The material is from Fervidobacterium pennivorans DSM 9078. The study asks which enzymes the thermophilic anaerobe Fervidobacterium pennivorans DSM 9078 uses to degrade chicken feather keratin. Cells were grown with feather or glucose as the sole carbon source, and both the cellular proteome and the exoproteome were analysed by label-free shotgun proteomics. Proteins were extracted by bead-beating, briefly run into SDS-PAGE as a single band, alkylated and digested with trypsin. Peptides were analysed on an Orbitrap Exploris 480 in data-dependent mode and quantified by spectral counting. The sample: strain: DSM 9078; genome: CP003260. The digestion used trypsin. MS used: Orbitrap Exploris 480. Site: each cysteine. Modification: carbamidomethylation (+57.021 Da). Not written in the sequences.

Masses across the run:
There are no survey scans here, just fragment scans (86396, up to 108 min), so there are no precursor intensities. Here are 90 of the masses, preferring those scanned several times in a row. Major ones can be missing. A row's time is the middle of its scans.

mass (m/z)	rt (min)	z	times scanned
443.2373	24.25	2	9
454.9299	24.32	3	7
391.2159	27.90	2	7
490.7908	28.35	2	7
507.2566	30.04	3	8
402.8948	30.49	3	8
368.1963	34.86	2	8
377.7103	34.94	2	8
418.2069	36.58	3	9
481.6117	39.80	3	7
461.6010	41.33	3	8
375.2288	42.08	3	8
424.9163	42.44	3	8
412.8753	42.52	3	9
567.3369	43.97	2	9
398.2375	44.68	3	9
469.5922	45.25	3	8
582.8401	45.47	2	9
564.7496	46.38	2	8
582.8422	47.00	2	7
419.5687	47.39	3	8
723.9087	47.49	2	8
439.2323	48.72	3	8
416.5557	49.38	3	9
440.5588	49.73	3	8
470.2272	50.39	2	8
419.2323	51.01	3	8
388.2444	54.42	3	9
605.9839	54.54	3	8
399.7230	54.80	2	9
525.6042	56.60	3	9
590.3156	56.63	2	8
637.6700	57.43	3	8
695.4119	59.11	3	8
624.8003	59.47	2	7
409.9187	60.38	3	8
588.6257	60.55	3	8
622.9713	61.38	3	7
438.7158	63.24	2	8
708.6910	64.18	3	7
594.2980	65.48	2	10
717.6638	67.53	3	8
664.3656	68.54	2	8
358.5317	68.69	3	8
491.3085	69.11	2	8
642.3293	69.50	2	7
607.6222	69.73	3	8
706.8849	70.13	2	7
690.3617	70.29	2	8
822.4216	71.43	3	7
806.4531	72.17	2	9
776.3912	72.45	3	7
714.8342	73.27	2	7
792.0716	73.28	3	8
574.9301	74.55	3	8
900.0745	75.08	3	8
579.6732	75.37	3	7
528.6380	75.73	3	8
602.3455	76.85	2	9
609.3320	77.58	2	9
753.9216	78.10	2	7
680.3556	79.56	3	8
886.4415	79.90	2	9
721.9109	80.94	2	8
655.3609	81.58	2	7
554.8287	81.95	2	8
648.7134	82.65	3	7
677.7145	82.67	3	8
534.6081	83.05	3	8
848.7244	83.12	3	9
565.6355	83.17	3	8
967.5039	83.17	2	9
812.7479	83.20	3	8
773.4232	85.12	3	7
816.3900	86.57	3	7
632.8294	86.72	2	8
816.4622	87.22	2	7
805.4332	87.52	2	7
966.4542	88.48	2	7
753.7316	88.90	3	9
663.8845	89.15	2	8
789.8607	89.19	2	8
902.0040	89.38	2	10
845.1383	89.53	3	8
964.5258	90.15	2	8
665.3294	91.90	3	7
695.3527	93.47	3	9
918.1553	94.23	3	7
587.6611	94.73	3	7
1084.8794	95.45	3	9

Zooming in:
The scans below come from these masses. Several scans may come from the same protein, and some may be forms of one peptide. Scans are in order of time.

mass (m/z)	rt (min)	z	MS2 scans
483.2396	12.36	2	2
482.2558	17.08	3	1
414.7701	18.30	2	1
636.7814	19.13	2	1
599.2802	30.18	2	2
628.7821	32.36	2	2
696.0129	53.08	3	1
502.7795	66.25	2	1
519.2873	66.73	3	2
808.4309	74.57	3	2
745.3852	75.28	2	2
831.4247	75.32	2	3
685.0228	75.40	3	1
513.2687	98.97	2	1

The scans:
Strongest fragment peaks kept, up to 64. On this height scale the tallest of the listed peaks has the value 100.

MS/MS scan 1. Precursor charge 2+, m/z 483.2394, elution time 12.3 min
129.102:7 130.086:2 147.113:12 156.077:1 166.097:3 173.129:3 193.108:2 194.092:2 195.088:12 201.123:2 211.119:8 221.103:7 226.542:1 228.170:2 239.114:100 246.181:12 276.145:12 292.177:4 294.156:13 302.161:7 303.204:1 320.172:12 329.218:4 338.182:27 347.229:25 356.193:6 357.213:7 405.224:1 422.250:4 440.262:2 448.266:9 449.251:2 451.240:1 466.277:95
Top candidate: M[Oxidation]EEKKER
Reliability: doubtful
Lower-ranked matches: n/a
Protein: Iron-only hydrogenase system regulator (Ferpe_0290, H9UA88), if the peptide is right
Peaks accounted for:
129.102 7 unassigned
130.086 2 unassigned
147.113 12 unassigned
156.077 1 unassigned
166.097 3 unassigned
173.129 3 unassigned
193.108 2 unassigned
194.092 2 unassigned
195.088 12 unassigned
201.123 2 unassigned
211.119 8 unassigned
221.103 7 unassigned
226.542 1 unassigned
228.170 2 unassigned
239.114 100 unassigned
246.181 12 unassigned
276.145 12 unassigned
292.177 4 unassigned
294.156 13 unassigned
302.161 7 unassigned
303.204 1 unassigned
320.172 12 unassigned
329.218 4 unassigned
338.182 27 unassigned
347.229 25 unassigned
356.193 6 unassigned
357.213 7 unassigned
405.224 1 unassigned
422.250 4 unassigned
440.262 2 unassigned
448.266 9 unassigned
449.251 2 unassigned
451.240 1 parent-CH4SO++
466.277 95 unassigned

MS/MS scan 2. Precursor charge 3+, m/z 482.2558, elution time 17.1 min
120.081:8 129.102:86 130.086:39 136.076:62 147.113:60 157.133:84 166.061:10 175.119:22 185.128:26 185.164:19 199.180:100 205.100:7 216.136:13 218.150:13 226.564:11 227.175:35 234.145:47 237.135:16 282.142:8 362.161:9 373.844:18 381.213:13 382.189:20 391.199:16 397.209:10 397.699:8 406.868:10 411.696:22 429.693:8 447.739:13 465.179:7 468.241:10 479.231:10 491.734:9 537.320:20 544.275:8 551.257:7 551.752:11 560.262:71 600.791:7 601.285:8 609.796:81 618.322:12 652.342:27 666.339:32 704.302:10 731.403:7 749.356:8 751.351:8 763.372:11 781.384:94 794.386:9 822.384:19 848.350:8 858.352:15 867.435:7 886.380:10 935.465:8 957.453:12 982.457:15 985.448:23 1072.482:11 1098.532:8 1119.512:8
Top candidate: IIVHDRENAYSK
Reliability: confident
Lower-ranked matches: n/a
Protein: Iron-only hydrogenase system regulator (Ferpe_0290, H9UA88)
Peaks accounted for:
120.081 8 unassigned
129.102 86 y1-H2O
130.086 39 y1-NH3
136.076 62 imm Y
147.113 60 y1
157.133 84 unassigned
166.061 10 unassigned
175.119 22 unassigned
185.128 26 unassigned
185.164 19 unassigned
199.180 100 a2
205.100 7 unassigned
216.136 13 y2-H2O
218.150 13 unassigned
226.564 11 unassigned
227.175 35 b2
234.145 47 y2
237.135 16 int VH
282.142 8 unassigned
362.161 9 unassigned
373.844 18 y9+++
381.213 13 unassigned
382.189 20 unassigned
391.199 16 unassigned
397.209 10 y3
397.699 8 unassigned
406.868 10 y10+++
411.696 22 unassigned
429.693 8 unassigned
447.739 13 unassigned
465.179 7 unassigned
468.241 10 y4
479.231 10 unassigned
491.734 9 y8++
537.320 20 unassigned
544.275 8 unassigned
551.257 7 y9-H2O++
551.752 11 y9-NH3++
560.262 71 y9++
600.791 7 y10-H2O++
601.285 8 y10-NH3++
609.796 81 y10++
618.322 12 unassigned
652.342 27 unassigned
666.339 32 y11++
704.302 10 unassigned
731.403 7 unassigned
749.356 8 unassigned
751.351 8 unassigned
763.372 11 unassigned
781.384 94 unassigned
794.386 9 unassigned
822.384 19 unassigned
848.350 8 unassigned
858.352 15 unassigned
867.435 7 y7
886.380 10 unassigned
935.465 8 unassigned
957.453 12 unassigned
982.457 15 y8
985.448 23 unassigned
1072.482 11 unassigned
1098.532 8 unassigned
1119.512 8 y9

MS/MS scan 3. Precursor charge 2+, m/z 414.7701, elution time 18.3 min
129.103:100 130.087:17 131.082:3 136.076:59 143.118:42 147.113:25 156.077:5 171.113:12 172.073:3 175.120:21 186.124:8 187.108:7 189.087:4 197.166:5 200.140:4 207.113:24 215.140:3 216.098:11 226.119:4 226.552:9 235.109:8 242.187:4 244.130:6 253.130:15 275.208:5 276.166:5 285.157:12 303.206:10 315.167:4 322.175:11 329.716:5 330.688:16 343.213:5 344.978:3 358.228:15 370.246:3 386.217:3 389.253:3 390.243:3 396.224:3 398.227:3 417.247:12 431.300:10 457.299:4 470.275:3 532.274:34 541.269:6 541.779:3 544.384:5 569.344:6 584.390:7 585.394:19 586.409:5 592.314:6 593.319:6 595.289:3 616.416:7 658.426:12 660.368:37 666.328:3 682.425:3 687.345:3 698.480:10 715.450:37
Top candidate: LGNIKGVK
Reliability: confident
Lower-ranked matches: n/a
Protein: Iron-only hydrogenase system regulator (Ferpe_0290, H9UA88)
Peaks accounted for:
129.103 100 y1-H2O
130.087 17 y1-NH3
131.082 3 unassigned
136.076 59 unassigned
143.118 42 a2
147.113 25 y1
156.077 5 unassigned
171.113 12 b2
172.073 3 unassigned
175.120 21 unassigned
186.124 8 unassigned
187.108 7 unassigned
189.087 4 unassigned
197.166 5 unassigned
200.140 4 unassigned
207.113 24 unassigned
215.140 3 unassigned
216.098 11 unassigned
226.119 4 unassigned
226.552 9 unassigned
235.109 8 unassigned
242.187 4 unassigned
244.130 6 unassigned
253.130 15 unassigned
275.208 5 unassigned
276.166 5 unassigned
285.157 12 b3
303.206 10 y3
315.167 4 unassigned
322.175 11 unassigned
329.716 5 y6++
330.688 16 unassigned
343.213 5 unassigned
344.978 3 unassigned
358.228 15 y7++
370.246 3 unassigned
386.217 3 unassigned
389.253 3 unassigned
390.243 3 unassigned
396.224 3 unassigned
398.227 3 unassigned
417.247 12 unassigned
431.300 10 y4
457.299 4 unassigned
470.275 3 unassigned
532.274 34 unassigned
541.269 6 unassigned
541.779 3 unassigned
544.384 5 y5
569.344 6 unassigned
584.390 7 unassigned
585.394 19 unassigned
586.409 5 unassigned
592.314 6 unassigned
593.319 6 unassigned
595.289 3 unassigned
616.416 7 unassigned
658.426 12 y6
660.368 37 unassigned
666.328 3 unassigned
682.425 3 b7
687.345 3 unassigned
698.480 10 unassigned
715.450 37 y7

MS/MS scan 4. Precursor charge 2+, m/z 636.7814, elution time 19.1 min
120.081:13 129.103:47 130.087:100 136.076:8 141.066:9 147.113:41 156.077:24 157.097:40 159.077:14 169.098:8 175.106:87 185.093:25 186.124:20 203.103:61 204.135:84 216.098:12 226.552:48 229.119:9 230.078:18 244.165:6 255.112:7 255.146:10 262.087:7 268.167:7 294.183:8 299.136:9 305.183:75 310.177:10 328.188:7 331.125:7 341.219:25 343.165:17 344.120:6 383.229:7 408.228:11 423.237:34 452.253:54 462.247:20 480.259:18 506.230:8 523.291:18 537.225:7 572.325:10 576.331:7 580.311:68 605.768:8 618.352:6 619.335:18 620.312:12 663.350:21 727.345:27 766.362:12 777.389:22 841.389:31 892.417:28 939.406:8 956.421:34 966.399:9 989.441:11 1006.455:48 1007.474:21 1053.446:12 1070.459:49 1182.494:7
Top candidate: TTNDNM[Oxidation]GAFTGK
Reliability: confident
Lower-ranked matches: n/a
Protein: Iron-only hydrogenase system regulator (Ferpe_0290, H9UA88)
Peaks accounted for:
120.081 13 imm F
129.103 47 y1-H2O
130.087 100 y1-NH3
136.076 8 unassigned
141.066 9 int TG-H2O
147.113 41 y1
156.077 24 unassigned
157.097 40 unassigned
159.077 14 int TG
169.098 8 unassigned
175.106 87 a2
185.093 25 b2-H2O
186.124 20 y2-H2O
203.103 61 b2
204.135 84 y2
216.098 12 int TN
226.552 48 unassigned
229.119 9 unassigned
230.078 18 int ND
244.165 6 unassigned
255.112 7 unassigned
255.146 10 unassigned
262.087 7 int NM[Oxidation]
268.167 7 unassigned
294.183 8 unassigned
299.136 9 b3-H2O
305.183 75 y3
310.177 10 unassigned
328.188 7 unassigned
331.125 7 int TND
341.219 25 unassigned
343.165 17 unassigned
344.120 6 int NDN
383.229 7 unassigned
408.228 11 unassigned
423.237 34 unassigned
452.253 54 y4
462.247 20 unassigned
480.259 18 unassigned
506.230 8 unassigned
523.291 18 y5
537.225 7 unassigned
572.325 10 unassigned
576.331 7 unassigned
580.311 68 y6
605.768 8 unassigned
618.352 6 unassigned
619.335 18 unassigned
620.312 12 unassigned
663.350 21 y7-CH4SO
727.345 27 y7
766.362 12 unassigned
777.389 22 y8-CH4SO
841.389 31 y8
892.417 28 y9-CH4SO
939.406 8 unassigned
956.421 34 y9
966.399 9 unassigned
989.441 11 unassigned
1006.455 48 y10-CH4SO
1007.474 21 unassigned
1053.446 12 unassigned
1070.459 49 y10
1182.494 7 unassigned

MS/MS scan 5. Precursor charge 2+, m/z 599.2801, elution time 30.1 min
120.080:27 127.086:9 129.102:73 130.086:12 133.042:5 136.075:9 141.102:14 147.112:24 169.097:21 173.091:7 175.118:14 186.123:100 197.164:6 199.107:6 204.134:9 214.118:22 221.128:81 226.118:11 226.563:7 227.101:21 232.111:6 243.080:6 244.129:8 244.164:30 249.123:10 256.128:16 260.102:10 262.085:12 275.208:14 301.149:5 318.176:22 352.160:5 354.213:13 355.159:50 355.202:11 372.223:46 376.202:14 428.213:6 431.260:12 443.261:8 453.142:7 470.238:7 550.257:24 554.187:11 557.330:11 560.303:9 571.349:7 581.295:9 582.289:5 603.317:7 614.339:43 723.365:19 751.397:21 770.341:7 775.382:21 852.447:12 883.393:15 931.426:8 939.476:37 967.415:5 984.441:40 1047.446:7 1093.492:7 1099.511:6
Top candidate: NVTCYEINGK
Reliability: confident
Lower-ranked matches: n/a
Protein: Adenosylhomocysteinase (Ferpe_0375, H9UAH2)
Peaks accounted for:
120.080 27 unassigned
127.086 9 unassigned
129.102 73 y1-H2O
130.086 12 y1-NH3
133.042 5 imm C(cam)
136.075 9 imm Y
141.102 14 unassigned
147.112 24 y1
169.097 21 unassigned
173.091 7 unassigned
175.118 14 unassigned
186.123 100 a2
197.164 6 unassigned
199.107 6 unassigned
204.134 9 y2
214.118 22 b2
221.128 81 unassigned
226.118 11 unassigned
226.563 7 unassigned
227.101 21 unassigned
232.111 6 unassigned
243.080 6 unassigned
244.129 8 unassigned
244.164 30 unassigned
249.123 10 unassigned
256.128 16 unassigned
260.102 10 unassigned
262.085 12 unassigned
275.208 14 unassigned
301.149 5 y3-NH3
318.176 22 y3
352.160 5 unassigned
354.213 13 unassigned
355.159 50 unassigned
355.202 11 unassigned
372.223 46 unassigned
376.202 14 unassigned
428.213 6 unassigned
431.260 12 y4
443.261 8 unassigned
453.142 7 int CYE
470.238 7 unassigned
550.257 24 unassigned
554.187 11 int TCYE
557.330 11 unassigned
560.303 9 y5
571.349 7 unassigned
581.295 9 unassigned
582.289 5 unassigned
603.317 7 unassigned
614.339 43 unassigned
723.365 19 y6
751.397 21 unassigned
770.341 7 unassigned
775.382 21 unassigned
852.447 12 unassigned
883.393 15 y7
931.426 8 unassigned
939.476 37 unassigned
967.415 5 y8-NH3
984.441 40 y8
1047.446 7 unassigned
1093.492 7 unassigned
1099.511 6 unassigned

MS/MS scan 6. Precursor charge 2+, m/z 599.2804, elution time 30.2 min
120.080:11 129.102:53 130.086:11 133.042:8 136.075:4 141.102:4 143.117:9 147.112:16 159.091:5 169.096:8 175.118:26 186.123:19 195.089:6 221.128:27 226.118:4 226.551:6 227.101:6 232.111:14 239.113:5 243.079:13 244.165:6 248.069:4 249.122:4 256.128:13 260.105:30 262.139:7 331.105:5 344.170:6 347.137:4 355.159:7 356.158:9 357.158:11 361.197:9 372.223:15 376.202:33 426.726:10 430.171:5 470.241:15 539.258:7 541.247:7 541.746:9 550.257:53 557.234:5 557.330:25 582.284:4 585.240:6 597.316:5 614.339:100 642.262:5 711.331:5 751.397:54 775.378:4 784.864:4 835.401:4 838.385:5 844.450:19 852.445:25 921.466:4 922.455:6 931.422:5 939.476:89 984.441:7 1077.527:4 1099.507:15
Top candidate: NVTCYEINGK
Reliability: tentative
Lower-ranked matches: n/a
Protein: Adenosylhomocysteinase (Ferpe_0375, H9UAH2), if the peptide is right
Peaks accounted for:
120.080 11 unassigned
129.102 53 y1-H2O
130.086 11 y1-NH3
133.042 8 imm C(cam)
136.075 4 imm Y
141.102 4 unassigned
143.117 9 unassigned
147.112 16 y1
159.091 5 unassigned
169.096 8 unassigned
175.118 26 unassigned
186.123 19 a2
195.089 6 unassigned
221.128 27 unassigned
226.118 4 unassigned
226.551 6 unassigned
227.101 6 unassigned
232.111 14 unassigned
239.113 5 unassigned
243.079 13 unassigned
244.165 6 unassigned
248.069 4 unassigned
249.122 4 unassigned
256.128 13 unassigned
260.105 30 unassigned
262.139 7 unassigned
331.105 5 unassigned
344.170 6 unassigned
347.137 4 unassigned
355.159 7 unassigned
356.158 9 unassigned
357.158 11 unassigned
361.197 9 unassigned
372.223 15 unassigned
376.202 33 unassigned
426.726 10 unassigned
430.171 5 unassigned
470.241 15 unassigned
539.258 7 unassigned
541.247 7 unassigned
541.746 9 unassigned
550.257 53 unassigned
557.234 5 unassigned
557.330 25 unassigned
582.284 4 unassigned
585.240 6 unassigned
597.316 5 unassigned
614.339 100 unassigned
642.262 5 unassigned
711.331 5 unassigned
751.397 54 unassigned
775.378 4 unassigned
784.864 4 unassigned
835.401 4 unassigned
838.385 5 unassigned
844.450 19 unassigned
852.445 25 unassigned
921.466 4 unassigned
922.455 6 unassigned
931.422 5 unassigned
939.476 89 unassigned
984.441 7 y8
1077.527 4 unassigned
1099.507 15 unassigned

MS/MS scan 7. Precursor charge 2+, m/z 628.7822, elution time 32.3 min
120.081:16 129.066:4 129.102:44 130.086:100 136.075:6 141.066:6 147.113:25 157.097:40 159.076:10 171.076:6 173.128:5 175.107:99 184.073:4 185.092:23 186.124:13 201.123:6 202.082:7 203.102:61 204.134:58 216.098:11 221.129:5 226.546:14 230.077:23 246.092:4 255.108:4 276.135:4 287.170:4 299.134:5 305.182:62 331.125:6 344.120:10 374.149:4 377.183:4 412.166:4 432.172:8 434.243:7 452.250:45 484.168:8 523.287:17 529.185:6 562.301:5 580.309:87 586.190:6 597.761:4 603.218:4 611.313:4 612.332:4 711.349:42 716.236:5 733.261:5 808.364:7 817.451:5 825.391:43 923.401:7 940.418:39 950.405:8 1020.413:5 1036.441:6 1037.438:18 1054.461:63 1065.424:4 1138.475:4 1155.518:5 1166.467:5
Relative to scan 4, this peptide measures about 16.00 Da lighter. Shared peaks include that scan's b2, y1, y2, y3, y4, y5 and y6. Moved by the same mass: scan 4's y7 to 711.349, y8 to 825.391, y9 to 940.418, y10 to 1054.461.
Top candidate: TTNDNMGAFTGK
Reliability: confident
Lower-ranked matches: n/a
Protein: Iron-only hydrogenase system regulator (Ferpe_0290, H9UA88)
Peaks accounted for:
120.081 16 imm F
129.066 4 int GA
129.102 44 y1-H2O
130.086 100 y1-NH3
136.075 6 unassigned
141.066 6 int TG-H2O
147.113 25 y1
157.097 40 unassigned
159.076 10 int TG
171.076 6 unassigned
173.128 5 unassigned
175.107 99 a2
184.073 4 unassigned
185.092 23 b2-H2O
186.124 13 y2-H2O
201.123 6 unassigned
202.082 7 int ND-CO
203.102 61 b2
204.134 58 y2
216.098 11 int TN
221.129 5 unassigned
226.546 14 unassigned
230.077 23 int ND
246.092 4 int NM
255.108 4 unassigned
276.135 4 int GAF
287.170 4 y3-H2O
299.134 5 b3-H2O
305.182 62 y3
331.125 6 int TND
344.120 10 int NDN
374.149 4 int NMGA
377.183 4 int GAFT
412.166 4 unassigned
432.172 8 b4
434.243 7 y4-H2O
452.250 45 y4
484.168 8 unassigned
523.287 17 y5
529.185 6 b5-NH3
562.301 5 y6-H2O
580.309 87 y6
586.190 6 unassigned
597.761 4 unassigned
603.218 4 unassigned
611.313 4 unassigned
612.332 4 unassigned
711.349 42 y7
716.236 5 unassigned
733.261 5 unassigned
808.364 7 y8-NH3
817.451 5 unassigned
825.391 43 y8
923.401 7 unassigned
940.418 39 y9
950.405 8 unassigned
1020.413 5 unassigned
1036.441 6 unassigned
1037.438 18 y10-NH3
1054.461 63 y10
1065.424 4 unassigned
1138.475 4 y11-NH3
1155.518 5 y11
1166.467 5 unassigned

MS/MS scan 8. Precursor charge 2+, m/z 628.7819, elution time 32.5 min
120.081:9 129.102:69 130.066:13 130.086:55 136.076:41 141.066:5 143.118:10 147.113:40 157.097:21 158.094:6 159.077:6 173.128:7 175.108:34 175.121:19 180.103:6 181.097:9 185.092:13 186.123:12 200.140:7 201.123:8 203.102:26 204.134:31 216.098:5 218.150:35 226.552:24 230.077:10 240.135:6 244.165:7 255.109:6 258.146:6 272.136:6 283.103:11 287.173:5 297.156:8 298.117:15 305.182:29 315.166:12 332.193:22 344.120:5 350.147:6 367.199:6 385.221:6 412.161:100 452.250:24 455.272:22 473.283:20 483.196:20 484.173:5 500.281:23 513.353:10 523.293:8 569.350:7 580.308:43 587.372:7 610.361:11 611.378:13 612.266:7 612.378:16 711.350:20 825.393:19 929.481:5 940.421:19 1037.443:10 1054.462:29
The same precursor as scan 7 and at about the same time. Recurring here: scan 7's y3, y4, y5, y6, y7, y8, y9 and y10.
Top candidate: TTNDNMGAFTGK
Reliability: confident
Lower-ranked matches: n/a
Protein: Iron-only hydrogenase system regulator (Ferpe_0290, H9UA88)
Peaks accounted for:
120.081 9 imm F
129.102 69 y1-H2O
130.066 13 unassigned
130.086 55 y1-NH3
136.076 41 unassigned
141.066 5 unassigned
143.118 10 unassigned
147.113 40 y1
157.097 21 unassigned
158.094 6 unassigned
159.077 6 unassigned
173.128 7 unassigned
175.108 34 a2
175.121 19 unassigned
180.103 6 unassigned
181.097 9 unassigned
185.092 13 b2-H2O
186.123 12 y2-H2O
200.140 7 unassigned
201.123 8 unassigned
203.102 26 b2
204.134 31 y2
216.098 5 unassigned
218.150 35 unassigned
226.552 24 unassigned
230.077 10 unassigned
240.135 6 unassigned
244.165 7 unassigned
255.109 6 unassigned
258.146 6 unassigned
272.136 6 unassigned
283.103 11 unassigned
287.173 5 y3-H2O
297.156 8 unassigned
298.117 15 unassigned
305.182 29 y3
315.166 12 unassigned
332.193 22 unassigned
344.120 5 int NDN
350.147 6 unassigned
367.199 6 unassigned
385.221 6 unassigned
412.161 100 unassigned
452.250 24 y4
455.272 22 unassigned
473.283 20 unassigned
483.196 20 unassigned
484.173 5 unassigned
500.281 23 unassigned
513.353 10 unassigned
523.293 8 y5
569.350 7 unassigned
580.308 43 y6
587.372 7 unassigned
610.361 11 unassigned
611.378 13 unassigned
612.266 7 unassigned
612.378 16 unassigned
711.350 20 y7
825.393 19 y8
929.481 5 unassigned
940.421 19 y9
1037.443 10 y10-NH3
1054.462 29 y10

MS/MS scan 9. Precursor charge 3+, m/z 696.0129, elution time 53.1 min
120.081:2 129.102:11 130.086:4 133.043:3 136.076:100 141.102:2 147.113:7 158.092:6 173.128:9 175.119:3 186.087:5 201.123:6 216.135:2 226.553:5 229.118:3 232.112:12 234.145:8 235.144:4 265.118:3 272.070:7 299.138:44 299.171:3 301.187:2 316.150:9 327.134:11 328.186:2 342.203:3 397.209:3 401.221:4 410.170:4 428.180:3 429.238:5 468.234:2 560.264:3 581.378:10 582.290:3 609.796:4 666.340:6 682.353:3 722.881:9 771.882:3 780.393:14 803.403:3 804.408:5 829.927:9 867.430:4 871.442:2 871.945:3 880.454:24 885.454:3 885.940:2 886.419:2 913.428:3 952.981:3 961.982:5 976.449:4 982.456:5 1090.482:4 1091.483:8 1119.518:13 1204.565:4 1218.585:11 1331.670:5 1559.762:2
Against scan 2, the neutral mass is about 641.27 Da heavier. Shared peaks include scan 2's y2, y3, y7, y8, y9, y9++, y10++ and y11++.
Top candidate: YYTVDIIVHDRENAYSK
Reliability: confident
Lower-ranked matches: n/a
Protein: Iron-only hydrogenase system regulator (Ferpe_0290, H9UA88)
Peaks accounted for:
120.081 2 unassigned
129.102 11 y1-H2O
130.086 4 y1-NH3
133.043 3 unassigned
136.076 100 imm Y
141.102 2 unassigned
147.113 7 y1
158.092 6 int NA-CO
173.128 9 int TV-CO
175.119 3 unassigned
186.087 5 int NA
201.123 6 int TV
216.135 2 y2-H2O
226.553 5 unassigned
229.118 3 int DI
232.112 12 unassigned
234.145 8 y2
235.144 4 unassigned
265.118 3 int YT
272.070 7 unassigned
299.138 44 a2
299.171 3 unassigned
301.187 2 unassigned
316.150 9 int TVD
327.134 11 b2
328.186 2 int VDI
342.203 3 int DII
397.209 3 y3
401.221 4 unassigned
410.170 4 b3-H2O
428.180 3 b3
429.238 5 unassigned
468.234 2 unassigned
560.264 3 y9++
581.378 10 unassigned
582.290 3 y5
609.796 4 y10++
666.340 6 y11++
682.353 3 unassigned
722.881 9 y12++
771.882 3 y13-NH3++
780.393 14 y13++
803.403 3 unassigned
804.408 5 unassigned
829.927 9 y14++
867.430 4 y7
871.442 2 y15-H2O++
871.945 3 y15-NH3++
880.454 24 y15++
885.454 3 unassigned
885.940 2 unassigned
886.419 2 unassigned
913.428 3 unassigned
952.981 3 y16-H2O++
961.982 5 y16++
976.449 4 unassigned
982.456 5 y8
1090.482 4 unassigned
1091.483 8 unassigned
1119.518 13 y9
1204.565 4 unassigned
1218.585 11 y10
1331.670 5 y11
1559.762 2 unassigned

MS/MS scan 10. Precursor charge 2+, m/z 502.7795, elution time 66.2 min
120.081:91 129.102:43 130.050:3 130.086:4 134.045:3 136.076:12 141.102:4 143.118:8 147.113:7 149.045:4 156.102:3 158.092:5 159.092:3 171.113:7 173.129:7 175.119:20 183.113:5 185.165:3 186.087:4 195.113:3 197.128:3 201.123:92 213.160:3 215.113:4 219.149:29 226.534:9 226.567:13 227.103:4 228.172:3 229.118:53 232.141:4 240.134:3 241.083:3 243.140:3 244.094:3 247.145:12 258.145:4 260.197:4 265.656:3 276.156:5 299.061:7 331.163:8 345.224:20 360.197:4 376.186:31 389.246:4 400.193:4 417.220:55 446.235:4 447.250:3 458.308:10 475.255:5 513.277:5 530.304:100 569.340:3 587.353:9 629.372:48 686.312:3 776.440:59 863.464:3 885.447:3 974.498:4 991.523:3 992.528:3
Top candidate: DIFVIGQGR
Reliability: confident
Lower-ranked matches: n/a
Protein: Adenosylhomocysteinase (Ferpe_0375, H9UAH2)
Peaks accounted for:
120.081 91 imm F
129.102 43 unassigned
130.050 3 unassigned
130.086 4 unassigned
134.045 3 unassigned
136.076 12 unassigned
141.102 4 unassigned
143.118 8 int IG-CO
147.113 7 unassigned
149.045 4 unassigned
156.102 3 unassigned
158.092 5 y1-NH3
159.092 3 unassigned
171.113 7 int IG
173.129 7 unassigned
175.119 20 y1
183.113 5 unassigned
185.165 3 int VI-CO
186.087 4 int GQ
195.113 3 unassigned
197.128 3 unassigned
201.123 92 a2
213.160 3 int VI
215.113 4 y2-NH3
219.149 29 int FV-CO
226.534 9 unassigned
226.567 13 unassigned
227.103 4 unassigned
228.172 3 unassigned
229.118 53 b2
232.141 4 y2
240.134 3 unassigned
241.083 3 unassigned
243.140 3 unassigned
244.094 3 unassigned
247.145 12 int FV
258.145 4 unassigned
260.197 4 unassigned
265.656 3 y5++
276.156 5 unassigned
299.061 7 unassigned
331.163 8 unassigned
345.224 20 unassigned
360.197 4 y3
376.186 31 b3
389.246 4 unassigned
400.193 4 y4-NH3
417.220 55 y4
446.235 4 unassigned
447.250 3 unassigned
458.308 10 unassigned
475.255 5 b4
513.277 5 y5-NH3
530.304 100 y5
569.340 3 unassigned
587.353 9 unassigned
629.372 48 y6
686.312 3 unassigned
776.440 59 y7
863.464 3 unassigned
885.447 3 unassigned
974.498 4 unassigned
991.523 3 unassigned
992.528 3 unassigned

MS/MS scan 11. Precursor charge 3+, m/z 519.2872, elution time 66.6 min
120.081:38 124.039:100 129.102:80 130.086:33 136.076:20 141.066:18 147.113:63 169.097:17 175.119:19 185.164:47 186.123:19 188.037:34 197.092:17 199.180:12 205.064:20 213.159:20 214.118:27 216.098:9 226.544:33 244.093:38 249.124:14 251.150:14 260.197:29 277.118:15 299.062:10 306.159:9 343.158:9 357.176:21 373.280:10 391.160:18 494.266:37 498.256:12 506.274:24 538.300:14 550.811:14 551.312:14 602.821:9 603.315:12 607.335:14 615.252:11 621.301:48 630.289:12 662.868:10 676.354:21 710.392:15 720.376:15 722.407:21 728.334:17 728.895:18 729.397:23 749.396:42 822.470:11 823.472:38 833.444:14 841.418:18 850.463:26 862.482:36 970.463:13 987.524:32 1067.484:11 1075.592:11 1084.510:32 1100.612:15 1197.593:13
Top candidate: VNELLHQYADIIK
Reliability: confident
Lower-ranked matches: n/a
Protein: Iron-only hydrogenase system regulator (Ferpe_0290, H9UA88)
Peaks accounted for:
120.081 38 unassigned
124.039 100 unassigned
129.102 80 y1-H2O
130.086 33 y1-NH3
136.076 20 imm Y
141.066 18 unassigned
147.113 63 y1
169.097 17 unassigned
175.119 19 unassigned
185.164 47 unassigned
186.123 19 a2
188.037 34 unassigned
197.092 17 b2-NH3
199.180 12 unassigned
205.064 20 unassigned
213.159 20 unassigned
214.118 27 b2
216.098 9 unassigned
226.544 33 unassigned
244.093 38 unassigned
249.124 14 unassigned
251.150 14 unassigned
260.197 29 y2
277.118 15 unassigned
299.062 10 unassigned
306.159 9 unassigned
343.158 9 b3
357.176 21 int NEL
373.280 10 y3
391.160 18 unassigned
494.266 37 y8++
498.256 12 unassigned
506.274 24 unassigned
538.300 14 unassigned
550.811 14 y9++
551.312 14 y9++ isotope
602.821 9 unassigned
603.315 12 unassigned
607.335 14 unassigned
615.252 11 unassigned
621.301 48 unassigned
630.289 12 unassigned
662.868 10 y11-H2O++
676.354 21 unassigned
710.392 15 unassigned
720.376 15 y12-NH3++
722.407 21 y6
728.334 17 unassigned
728.895 18 y12++
729.397 23 y12++ isotope
749.396 42 unassigned
822.470 11 unassigned
823.472 38 unassigned
833.444 14 y7-NH3
841.418 18 unassigned
850.463 26 y7
862.482 36 unassigned
970.463 13 unassigned
987.524 32 y8
1067.484 11 unassigned
1075.592 11 unassigned
1084.510 32 unassigned
1100.612 15 y9
1197.593 13 unassigned
Likely co-fragmented peptide: GM[Oxidation]FENVLKDSIMR/3 at m/z 519.26, with 175.119 y1, 205.064 b2, 306.159 y2, 506.274 y4, 621.301 y5, 749.396 y6, 862.482 y7, 1075.592 y9

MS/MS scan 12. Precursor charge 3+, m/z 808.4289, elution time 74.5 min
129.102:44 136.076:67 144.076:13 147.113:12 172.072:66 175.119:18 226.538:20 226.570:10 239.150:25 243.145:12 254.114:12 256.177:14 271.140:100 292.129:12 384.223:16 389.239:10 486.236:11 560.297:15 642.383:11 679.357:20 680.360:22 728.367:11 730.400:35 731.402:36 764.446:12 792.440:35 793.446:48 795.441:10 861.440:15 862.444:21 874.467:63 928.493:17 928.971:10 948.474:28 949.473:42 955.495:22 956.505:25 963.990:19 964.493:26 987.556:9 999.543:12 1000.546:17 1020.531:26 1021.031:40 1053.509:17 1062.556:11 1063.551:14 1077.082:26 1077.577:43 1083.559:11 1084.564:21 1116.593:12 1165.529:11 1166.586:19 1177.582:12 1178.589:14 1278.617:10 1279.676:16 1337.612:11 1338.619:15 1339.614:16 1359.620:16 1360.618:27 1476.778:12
Top candidate: NGVILANAGHFNVEIPMEKLEK
Reliability: fairly confident
Lower-ranked matches: n/a
Protein: Adenosylhomocysteinase (Ferpe_0375, H9UAH2)
Peaks accounted for:
129.102 44 y1-H2O
136.076 67 unassigned
144.076 13 a2
147.113 12 y1
172.072 66 b2
175.119 18 unassigned
226.538 20 unassigned
226.570 10 unassigned
239.150 25 unassigned
243.145 12 a3
254.114 12 b3-NH3
256.177 14 unassigned
271.140 100 b3
292.129 12 unassigned
384.223 16 b4
389.239 10 y3
486.236 11 int PMEK
560.297 15 unassigned
642.383 11 unassigned
679.357 20 unassigned
680.360 22 unassigned
728.367 11 int PMEKLE
730.400 35 unassigned
731.402 36 unassigned
764.446 12 unassigned
792.440 35 b9-H2O
793.446 48 unassigned
795.441 10 unassigned
861.440 15 unassigned
862.444 21 y15-H2O++
874.467 63 y7
928.493 17 unassigned
928.971 10 unassigned
948.474 28 unassigned
949.473 42 unassigned
955.495 22 unassigned
956.505 25 unassigned
963.990 19 y17++
964.493 26 y17++ isotope
987.556 9 y8
999.543 12 unassigned
1000.546 17 unassigned
1020.531 26 y18++
1021.031 40 y18++ isotope
1053.509 17 unassigned
1062.556 11 unassigned
1063.551 14 unassigned
1077.082 26 y19++
1077.577 43 y19++ isotope
1083.559 11 unassigned
1084.564 21 unassigned
1116.593 12 y9
1165.529 11 unassigned
1166.586 19 unassigned
1177.582 12 unassigned
1178.589 14 unassigned
1278.617 10 unassigned
1279.676 16 unassigned
1337.612 11 unassigned
1338.619 15 unassigned
1339.614 16 unassigned
1359.620 16 unassigned
1360.618 27 unassigned
1476.778 12 y12
Likely co-fragmented peptide: VRPYYIYQCDLSMGLTHFR/3 at m/z 807.06, with 175.119 y1, 256.177 b2, 560.297 y4, 679.357 b5, 730.400 y6, 861.440 y7, 948.474 y8, 1083.559 b8

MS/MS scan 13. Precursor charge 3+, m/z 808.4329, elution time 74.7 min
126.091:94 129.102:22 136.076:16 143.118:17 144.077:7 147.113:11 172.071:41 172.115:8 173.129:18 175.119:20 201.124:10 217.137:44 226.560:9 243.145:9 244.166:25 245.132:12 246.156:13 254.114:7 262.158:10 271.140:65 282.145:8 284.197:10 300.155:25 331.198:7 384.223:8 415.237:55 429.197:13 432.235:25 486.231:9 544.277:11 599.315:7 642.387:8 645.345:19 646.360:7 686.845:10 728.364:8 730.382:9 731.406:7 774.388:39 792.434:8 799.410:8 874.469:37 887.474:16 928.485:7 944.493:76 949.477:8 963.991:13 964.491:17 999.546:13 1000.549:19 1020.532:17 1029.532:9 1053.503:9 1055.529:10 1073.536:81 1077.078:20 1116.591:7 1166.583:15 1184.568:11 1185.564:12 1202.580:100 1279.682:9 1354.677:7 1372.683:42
The same precursor as scan 12 and at about the same time. Recurring here: that scan's b3, b4, y1, y7, y9, y17++, y18++ and y19++.
Top candidate: NGVILANAGHFNVEIPMEKLEK
Reliability: fairly confident
Lower-ranked matches: n/a
Protein: Adenosylhomocysteinase (Ferpe_0375, H9UAH2)
Peaks accounted for:
126.091 94 unassigned
129.102 22 y1-H2O
136.076 16 unassigned
143.118 17 unassigned
144.077 7 a2
147.113 11 y1
172.071 41 b2
172.115 8 unassigned
173.129 18 unassigned
175.119 20 unassigned
201.124 10 unassigned
217.137 44 unassigned
226.560 9 unassigned
243.145 9 a3
244.166 25 unassigned
245.132 12 unassigned
246.156 13 unassigned
254.114 7 b3-NH3
262.158 10 unassigned
271.140 65 b3
282.145 8 unassigned
284.197 10 unassigned
300.155 25 unassigned
331.198 7 unassigned
384.223 8 b4
415.237 55 unassigned
429.197 13 unassigned
432.235 25 unassigned
486.231 9 unassigned
544.277 11 unassigned
599.315 7 unassigned
642.387 8 unassigned
645.345 19 b13-H2O++
646.360 7 unassigned
686.845 10 unassigned
728.364 8 int PMEKLE
730.382 9 y12-NH3++
731.406 7 unassigned
774.388 39 unassigned
792.434 8 b9-H2O
799.410 8 unassigned
874.469 37 y7
887.474 16 unassigned
928.485 7 unassigned
944.493 76 unassigned
949.477 8 unassigned
963.991 13 y17++
964.491 17 y17++ isotope
999.546 13 unassigned
1000.549 19 unassigned
1020.532 17 y18++
1029.532 9 unassigned
1053.503 9 unassigned
1055.529 10 unassigned
1073.536 81 unassigned
1077.078 20 y19++
1116.591 7 y9
1166.583 15 unassigned
1184.568 11 unassigned
1185.564 12 unassigned
1202.580 100 unassigned
1279.682 9 unassigned
1354.677 7 unassigned
1372.683 42 unassigned

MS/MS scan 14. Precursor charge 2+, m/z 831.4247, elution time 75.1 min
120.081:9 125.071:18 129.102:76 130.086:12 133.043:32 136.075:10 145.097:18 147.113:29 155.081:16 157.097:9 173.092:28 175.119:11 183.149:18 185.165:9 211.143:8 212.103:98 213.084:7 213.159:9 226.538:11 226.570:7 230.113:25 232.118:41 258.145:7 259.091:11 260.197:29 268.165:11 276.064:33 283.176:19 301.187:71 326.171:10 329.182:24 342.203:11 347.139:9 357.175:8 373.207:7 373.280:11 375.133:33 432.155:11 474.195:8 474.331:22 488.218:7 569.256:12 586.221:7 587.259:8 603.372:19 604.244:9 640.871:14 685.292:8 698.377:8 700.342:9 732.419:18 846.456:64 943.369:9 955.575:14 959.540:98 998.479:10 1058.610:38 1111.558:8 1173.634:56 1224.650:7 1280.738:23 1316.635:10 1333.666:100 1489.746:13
Top candidate: ATGVCDVLNEETILK
Reliability: confident
Lower-ranked matches: n/a
Protein: Adenosylhomocysteinase (Ferpe_0375, H9UAH2)
Peaks accounted for:
120.081 9 unassigned
125.071 18 unassigned
129.102 76 y1-H2O
130.086 12 y1-NH3
133.043 32 imm C(cam)
136.075 10 unassigned
145.097 18 a2
147.113 29 y1
155.081 16 b2-H2O
157.097 9 int GV
173.092 28 b2
175.119 11 unassigned
183.149 18 unassigned
185.165 9 int VL-CO
211.143 8 unassigned
212.103 98 b3-H2O
213.084 7 unassigned
213.159 9 int VL
226.538 11 unassigned
226.570 7 unassigned
230.113 25 b3
232.118 41 unassigned
258.145 7 int TGV
259.091 11 int EE
260.197 29 y2
268.165 11 unassigned
276.064 33 int CD
283.176 19 unassigned
301.187 71 a4
326.171 10 unassigned
329.182 24 b4
342.203 11 unassigned
347.139 9 unassigned
357.175 8 int LNE
373.207 7 unassigned
373.280 11 y3
375.133 33 int VCD
432.155 11 int GVCD
474.195 8 unassigned
474.331 22 y4
488.218 7 int CDVL
569.256 12 unassigned
586.221 7 unassigned
587.259 8 unassigned
603.372 19 y5
604.244 9 b6
640.871 14 unassigned
685.292 8 b7-H2O
698.377 8 unassigned
700.342 9 unassigned
732.419 18 y6
846.456 64 y7
943.369 9 unassigned
955.575 14 unassigned
959.540 98 y8
998.479 10 unassigned
1058.610 38 y9
1111.558 8 unassigned
1173.634 56 y10
1224.650 7 unassigned
1280.738 23 unassigned
1316.635 10 y11-NH3
1333.666 100 y11
1489.746 13 y13

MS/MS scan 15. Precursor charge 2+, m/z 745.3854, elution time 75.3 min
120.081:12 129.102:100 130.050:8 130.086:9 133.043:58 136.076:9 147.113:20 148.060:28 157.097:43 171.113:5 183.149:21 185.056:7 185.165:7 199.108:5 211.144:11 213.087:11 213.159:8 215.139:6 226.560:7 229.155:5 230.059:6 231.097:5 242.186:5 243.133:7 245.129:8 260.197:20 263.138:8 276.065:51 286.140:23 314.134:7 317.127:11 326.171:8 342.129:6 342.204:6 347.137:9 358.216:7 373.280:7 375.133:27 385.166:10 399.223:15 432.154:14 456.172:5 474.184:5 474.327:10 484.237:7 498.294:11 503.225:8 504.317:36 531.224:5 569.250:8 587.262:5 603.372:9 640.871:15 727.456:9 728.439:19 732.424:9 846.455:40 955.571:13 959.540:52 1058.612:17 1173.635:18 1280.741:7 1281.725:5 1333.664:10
Relative to scan 14, this peptide measures about 172.08 Da lighter. Recurring here: that scan's y3, y4, y5, y7, y8, y9, y10 and y11. Shifted by that mass: that scan's b4 to 157.097 (b2 here), b6 to 432.154 (b4 here).
Top candidate: GVCDVLNEETILK
Reliability: confident
Lower-ranked matches: n/a
Protein: Adenosylhomocysteinase (Ferpe_0375, H9UAH2)
Peaks accounted for:
120.081 12 unassigned
129.102 100 a2
130.050 8 unassigned
130.086 9 y1-NH3
133.043 58 imm C(cam)
136.076 9 unassigned
147.113 20 y1
148.060 28 unassigned
157.097 43 b2
171.113 5 unassigned
183.149 21 unassigned
185.056 7 unassigned
185.165 7 int VL-CO
199.108 5 unassigned
211.144 11 unassigned
213.087 11 int ET-H2O
213.159 8 int VL
215.139 6 int TI
226.560 7 unassigned
229.155 5 unassigned
230.059 6 unassigned
231.097 5 int ET
242.186 5 y2-H2O
243.133 7 unassigned
245.129 8 unassigned
260.197 20 y2
263.138 8 unassigned
276.065 51 int CD
286.140 23 unassigned
314.134 7 unassigned
317.127 11 b3
326.171 8 unassigned
342.129 6 unassigned
342.204 6 unassigned
347.137 9 unassigned
358.216 7 unassigned
373.280 7 y3
375.133 27 int VCD
385.166 10 unassigned
399.223 15 unassigned
432.154 14 b4
456.172 5 unassigned
474.184 5 int NEET
474.327 10 y4
484.237 7 unassigned
498.294 11 unassigned
503.225 8 a5
504.317 36 unassigned
531.224 5 b5
569.250 8 unassigned
587.262 5 unassigned
603.372 9 y5
640.871 15 unassigned
727.456 9 unassigned
728.439 19 unassigned
732.424 9 unassigned
846.455 40 y7
955.571 13 unassigned
959.540 52 y8
1058.612 17 y9
1173.635 18 y10
1280.741 7 unassigned
1281.725 5 unassigned
1333.664 10 y11

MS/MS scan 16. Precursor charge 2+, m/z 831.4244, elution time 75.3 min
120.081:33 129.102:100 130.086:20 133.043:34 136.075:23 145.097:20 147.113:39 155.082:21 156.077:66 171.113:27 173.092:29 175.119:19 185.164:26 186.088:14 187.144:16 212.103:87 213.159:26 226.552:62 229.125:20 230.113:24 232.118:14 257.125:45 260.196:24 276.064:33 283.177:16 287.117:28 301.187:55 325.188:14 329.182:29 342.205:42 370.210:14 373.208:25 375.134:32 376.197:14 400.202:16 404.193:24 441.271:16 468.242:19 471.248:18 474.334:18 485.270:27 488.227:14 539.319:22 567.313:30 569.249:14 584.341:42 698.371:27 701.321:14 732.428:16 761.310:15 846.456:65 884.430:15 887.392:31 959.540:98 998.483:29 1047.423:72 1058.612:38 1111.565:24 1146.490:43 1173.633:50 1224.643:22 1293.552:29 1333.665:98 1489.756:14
Same precursor as scan 14 and at about the same time. The peaks in common include that scan's y1, y2, y7, y8, y9, y10, y11 and y13.
Top candidate: ATGVCDVLNEETILK
Reliability: confident
Lower-ranked matches: n/a
Protein: Adenosylhomocysteinase (Ferpe_0375, H9UAH2)
Peaks accounted for:
120.081 33 unassigned
129.102 100 y1-H2O
130.086 20 y1-NH3
133.043 34 imm C(cam)
136.075 23 unassigned
145.097 20 a2
147.113 39 y1
155.082 21 b2-H2O
156.077 66 unassigned
171.113 27 unassigned
173.092 29 b2
175.119 19 unassigned
185.164 26 unassigned
186.088 14 unassigned
187.144 16 unassigned
212.103 87 b3-H2O
213.159 26 unassigned
226.552 62 unassigned
229.125 20 unassigned
230.113 24 b3
232.118 14 unassigned
257.125 45 unassigned
260.196 24 y2
276.064 33 unassigned
283.177 16 unassigned
287.117 28 unassigned
301.187 55 a4
325.188 14 unassigned
329.182 29 b4
342.205 42 unassigned
370.210 14 unassigned
373.208 25 unassigned
375.134 32 int VCD
376.197 14 unassigned
400.202 16 unassigned
404.193 24 unassigned
441.271 16 unassigned
468.242 19 unassigned
471.248 18 unassigned
474.334 18 unassigned
485.270 27 unassigned
488.227 14 unassigned
539.319 22 unassigned
567.313 30 unassigned
569.249 14 unassigned
584.341 42 unassigned
698.371 27 unassigned
701.321 14 unassigned
732.428 16 unassigned
761.310 15 unassigned
846.456 65 y7
884.430 15 unassigned
887.392 31 unassigned
959.540 98 y8
998.483 29 unassigned
1047.423 72 unassigned
1058.612 38 y9
1111.565 24 unassigned
1146.490 43 unassigned
1173.633 50 y10
1224.643 22 unassigned
1293.552 29 unassigned
1333.665 98 y11
1489.756 14 y13

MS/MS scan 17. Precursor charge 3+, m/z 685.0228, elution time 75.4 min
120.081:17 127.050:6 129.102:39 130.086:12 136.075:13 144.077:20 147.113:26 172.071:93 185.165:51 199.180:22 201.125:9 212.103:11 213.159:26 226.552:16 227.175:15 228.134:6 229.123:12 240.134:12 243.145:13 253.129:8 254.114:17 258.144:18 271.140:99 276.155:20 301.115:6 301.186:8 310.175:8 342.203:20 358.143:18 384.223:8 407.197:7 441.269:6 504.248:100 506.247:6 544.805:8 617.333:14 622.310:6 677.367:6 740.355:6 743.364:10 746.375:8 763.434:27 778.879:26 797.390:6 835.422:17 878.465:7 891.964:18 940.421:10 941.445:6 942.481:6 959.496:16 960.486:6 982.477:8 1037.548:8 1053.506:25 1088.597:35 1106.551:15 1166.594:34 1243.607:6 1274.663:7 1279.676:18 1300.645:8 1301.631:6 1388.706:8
Relative to scan 12, this peptide measures about 370.22 Da lighter. Recurring here: that scan's b2, b3, b4 and y1. Moved by the same mass, divided by the ion's charge: scan 12's y7 to 504.248 (y4 here), y8 to 617.333 (y5 here), y9 to 746.375 (y6 here), y12 to 1106.551 (y9 here), y17++ to 778.879 (y14++ here).
Top candidate: NGVILANAGHFNVEIPMEK
Reliability: confident
Lower-ranked matches: n/a
Protein: Adenosylhomocysteinase (Ferpe_0375, H9UAH2)
Peaks accounted for:
120.081 17 imm F
127.050 6 unassigned
129.102 39 y1-H2O
130.086 12 y1-NH3
136.075 13 unassigned
144.077 20 a2
147.113 26 y1
172.071 93 b2
185.165 51 unassigned
199.180 22 int IL-CO
201.125 9 unassigned
212.103 11 unassigned
213.159 26 unassigned
226.552 16 unassigned
227.175 15 int IL
228.134 6 unassigned
229.123 12 unassigned
240.134 12 unassigned
243.145 13 a3
253.129 8 b3-H2O
254.114 17 b3-NH3
258.144 18 y2-H2O
271.140 99 b3
276.155 20 y2
301.115 6 unassigned
301.186 8 unassigned
310.175 8 unassigned
342.203 20 unassigned
358.143 18 int PME
384.223 8 b4
407.197 7 y3
441.269 6 unassigned
504.248 100 y4
506.247 6 unassigned
544.805 8 unassigned
617.333 14 y5
622.310 6 y10++
677.367 6 unassigned
740.355 6 unassigned
743.364 10 y13++
746.375 8 y6
763.434 27 unassigned
778.879 26 y14++
797.390 6 unassigned
835.422 17 y15++
878.465 7 unassigned
891.964 18 y16++
940.421 10 unassigned
941.445 6 unassigned
942.481 6 unassigned
959.496 16 unassigned
960.486 6 unassigned
982.477 8 unassigned
1037.548 8 unassigned
1053.506 25 unassigned
1088.597 35 unassigned
1106.551 15 y9
1166.594 34 unassigned
1243.607 6 y10
1274.663 7 unassigned
1279.676 18 unassigned
1300.645 8 y11
1301.631 6 unassigned
1388.706 8 unassigned
Likely co-fragmented peptide: LVEVLINGEPIDPEKVYK/3 at m/z 685.71, with 213.159 b2, 310.175 y2, 342.203 b3, 441.269 b4, 763.434 y6, 878.465 y7, 1088.597 y9, 1274.663 y11, 1388.706 y12

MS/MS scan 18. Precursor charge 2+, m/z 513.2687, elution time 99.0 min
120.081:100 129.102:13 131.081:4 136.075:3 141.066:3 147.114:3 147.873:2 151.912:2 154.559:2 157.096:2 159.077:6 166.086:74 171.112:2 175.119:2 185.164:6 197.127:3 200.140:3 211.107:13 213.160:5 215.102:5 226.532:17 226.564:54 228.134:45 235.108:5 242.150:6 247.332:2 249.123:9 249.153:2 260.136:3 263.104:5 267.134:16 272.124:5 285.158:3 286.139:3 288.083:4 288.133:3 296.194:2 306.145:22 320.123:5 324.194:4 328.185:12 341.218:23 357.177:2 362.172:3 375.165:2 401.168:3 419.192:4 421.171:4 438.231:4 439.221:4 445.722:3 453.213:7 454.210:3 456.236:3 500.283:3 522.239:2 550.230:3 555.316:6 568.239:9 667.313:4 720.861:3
Top candidate: no reliable match

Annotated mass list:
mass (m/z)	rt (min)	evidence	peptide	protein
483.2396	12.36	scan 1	M[Oxidation]EEKKER (only a guess)	Iron-only hydrogenase system regulator (H9UA88), if the peptide is right
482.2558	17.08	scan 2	IIVHDRENAYSK	Iron-only hydrogenase system regulator (H9UA88)
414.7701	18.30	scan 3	LGNIKGVK	Iron-only hydrogenase system regulator (H9UA88)
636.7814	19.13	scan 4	TTNDNM[Oxidation]GAFTGK	Iron-only hydrogenase system regulator (H9UA88)
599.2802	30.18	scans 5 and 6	NVTCYEINGK	Adenosylhomocysteinase (H9UAH2)
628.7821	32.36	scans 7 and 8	TTNDNMGAFTGK	Iron-only hydrogenase system regulator (H9UA88)
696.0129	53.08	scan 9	YYTVDIIVHDRENAYSK	Iron-only hydrogenase system regulator (H9UA88)
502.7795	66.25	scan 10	DIFVIGQGR	Adenosylhomocysteinase (H9UAH2)
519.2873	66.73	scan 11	VNELLHQYADIIK	Iron-only hydrogenase system regulator (H9UA88)
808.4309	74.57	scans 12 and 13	NGVILANAGHFNVEIPMEKLEK	Adenosylhomocysteinase (H9UAH2)
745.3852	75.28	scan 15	GVCDVLNEETILK	Adenosylhomocysteinase (H9UAH2)
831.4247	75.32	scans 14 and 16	ATGVCDVLNEETILK	Adenosylhomocysteinase (H9UAH2)
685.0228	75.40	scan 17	NGVILANAGHFNVEIPMEK	Adenosylhomocysteinase (H9UAH2)
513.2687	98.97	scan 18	unlabelled	-

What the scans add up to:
- Scans 2, 3, 4, 7, 8, 9 and 11: 5 peptides of Iron-only hydrogenase system regulator (Ferpe_0290, H9UA88). These scans cover residues 8-37 and 58-77 of its 84 residues. Scan 1 may belong here too.
- Scans 5, 10, 12, 13, 14, 15, 16 and 17: 6 peptides of Adenosylhomocysteinase (Ferpe_0375, H9UAH2). These scans cover residues 263-277, 280-301 and 312-330 of its 407 residues. Scan 6 may belong here too.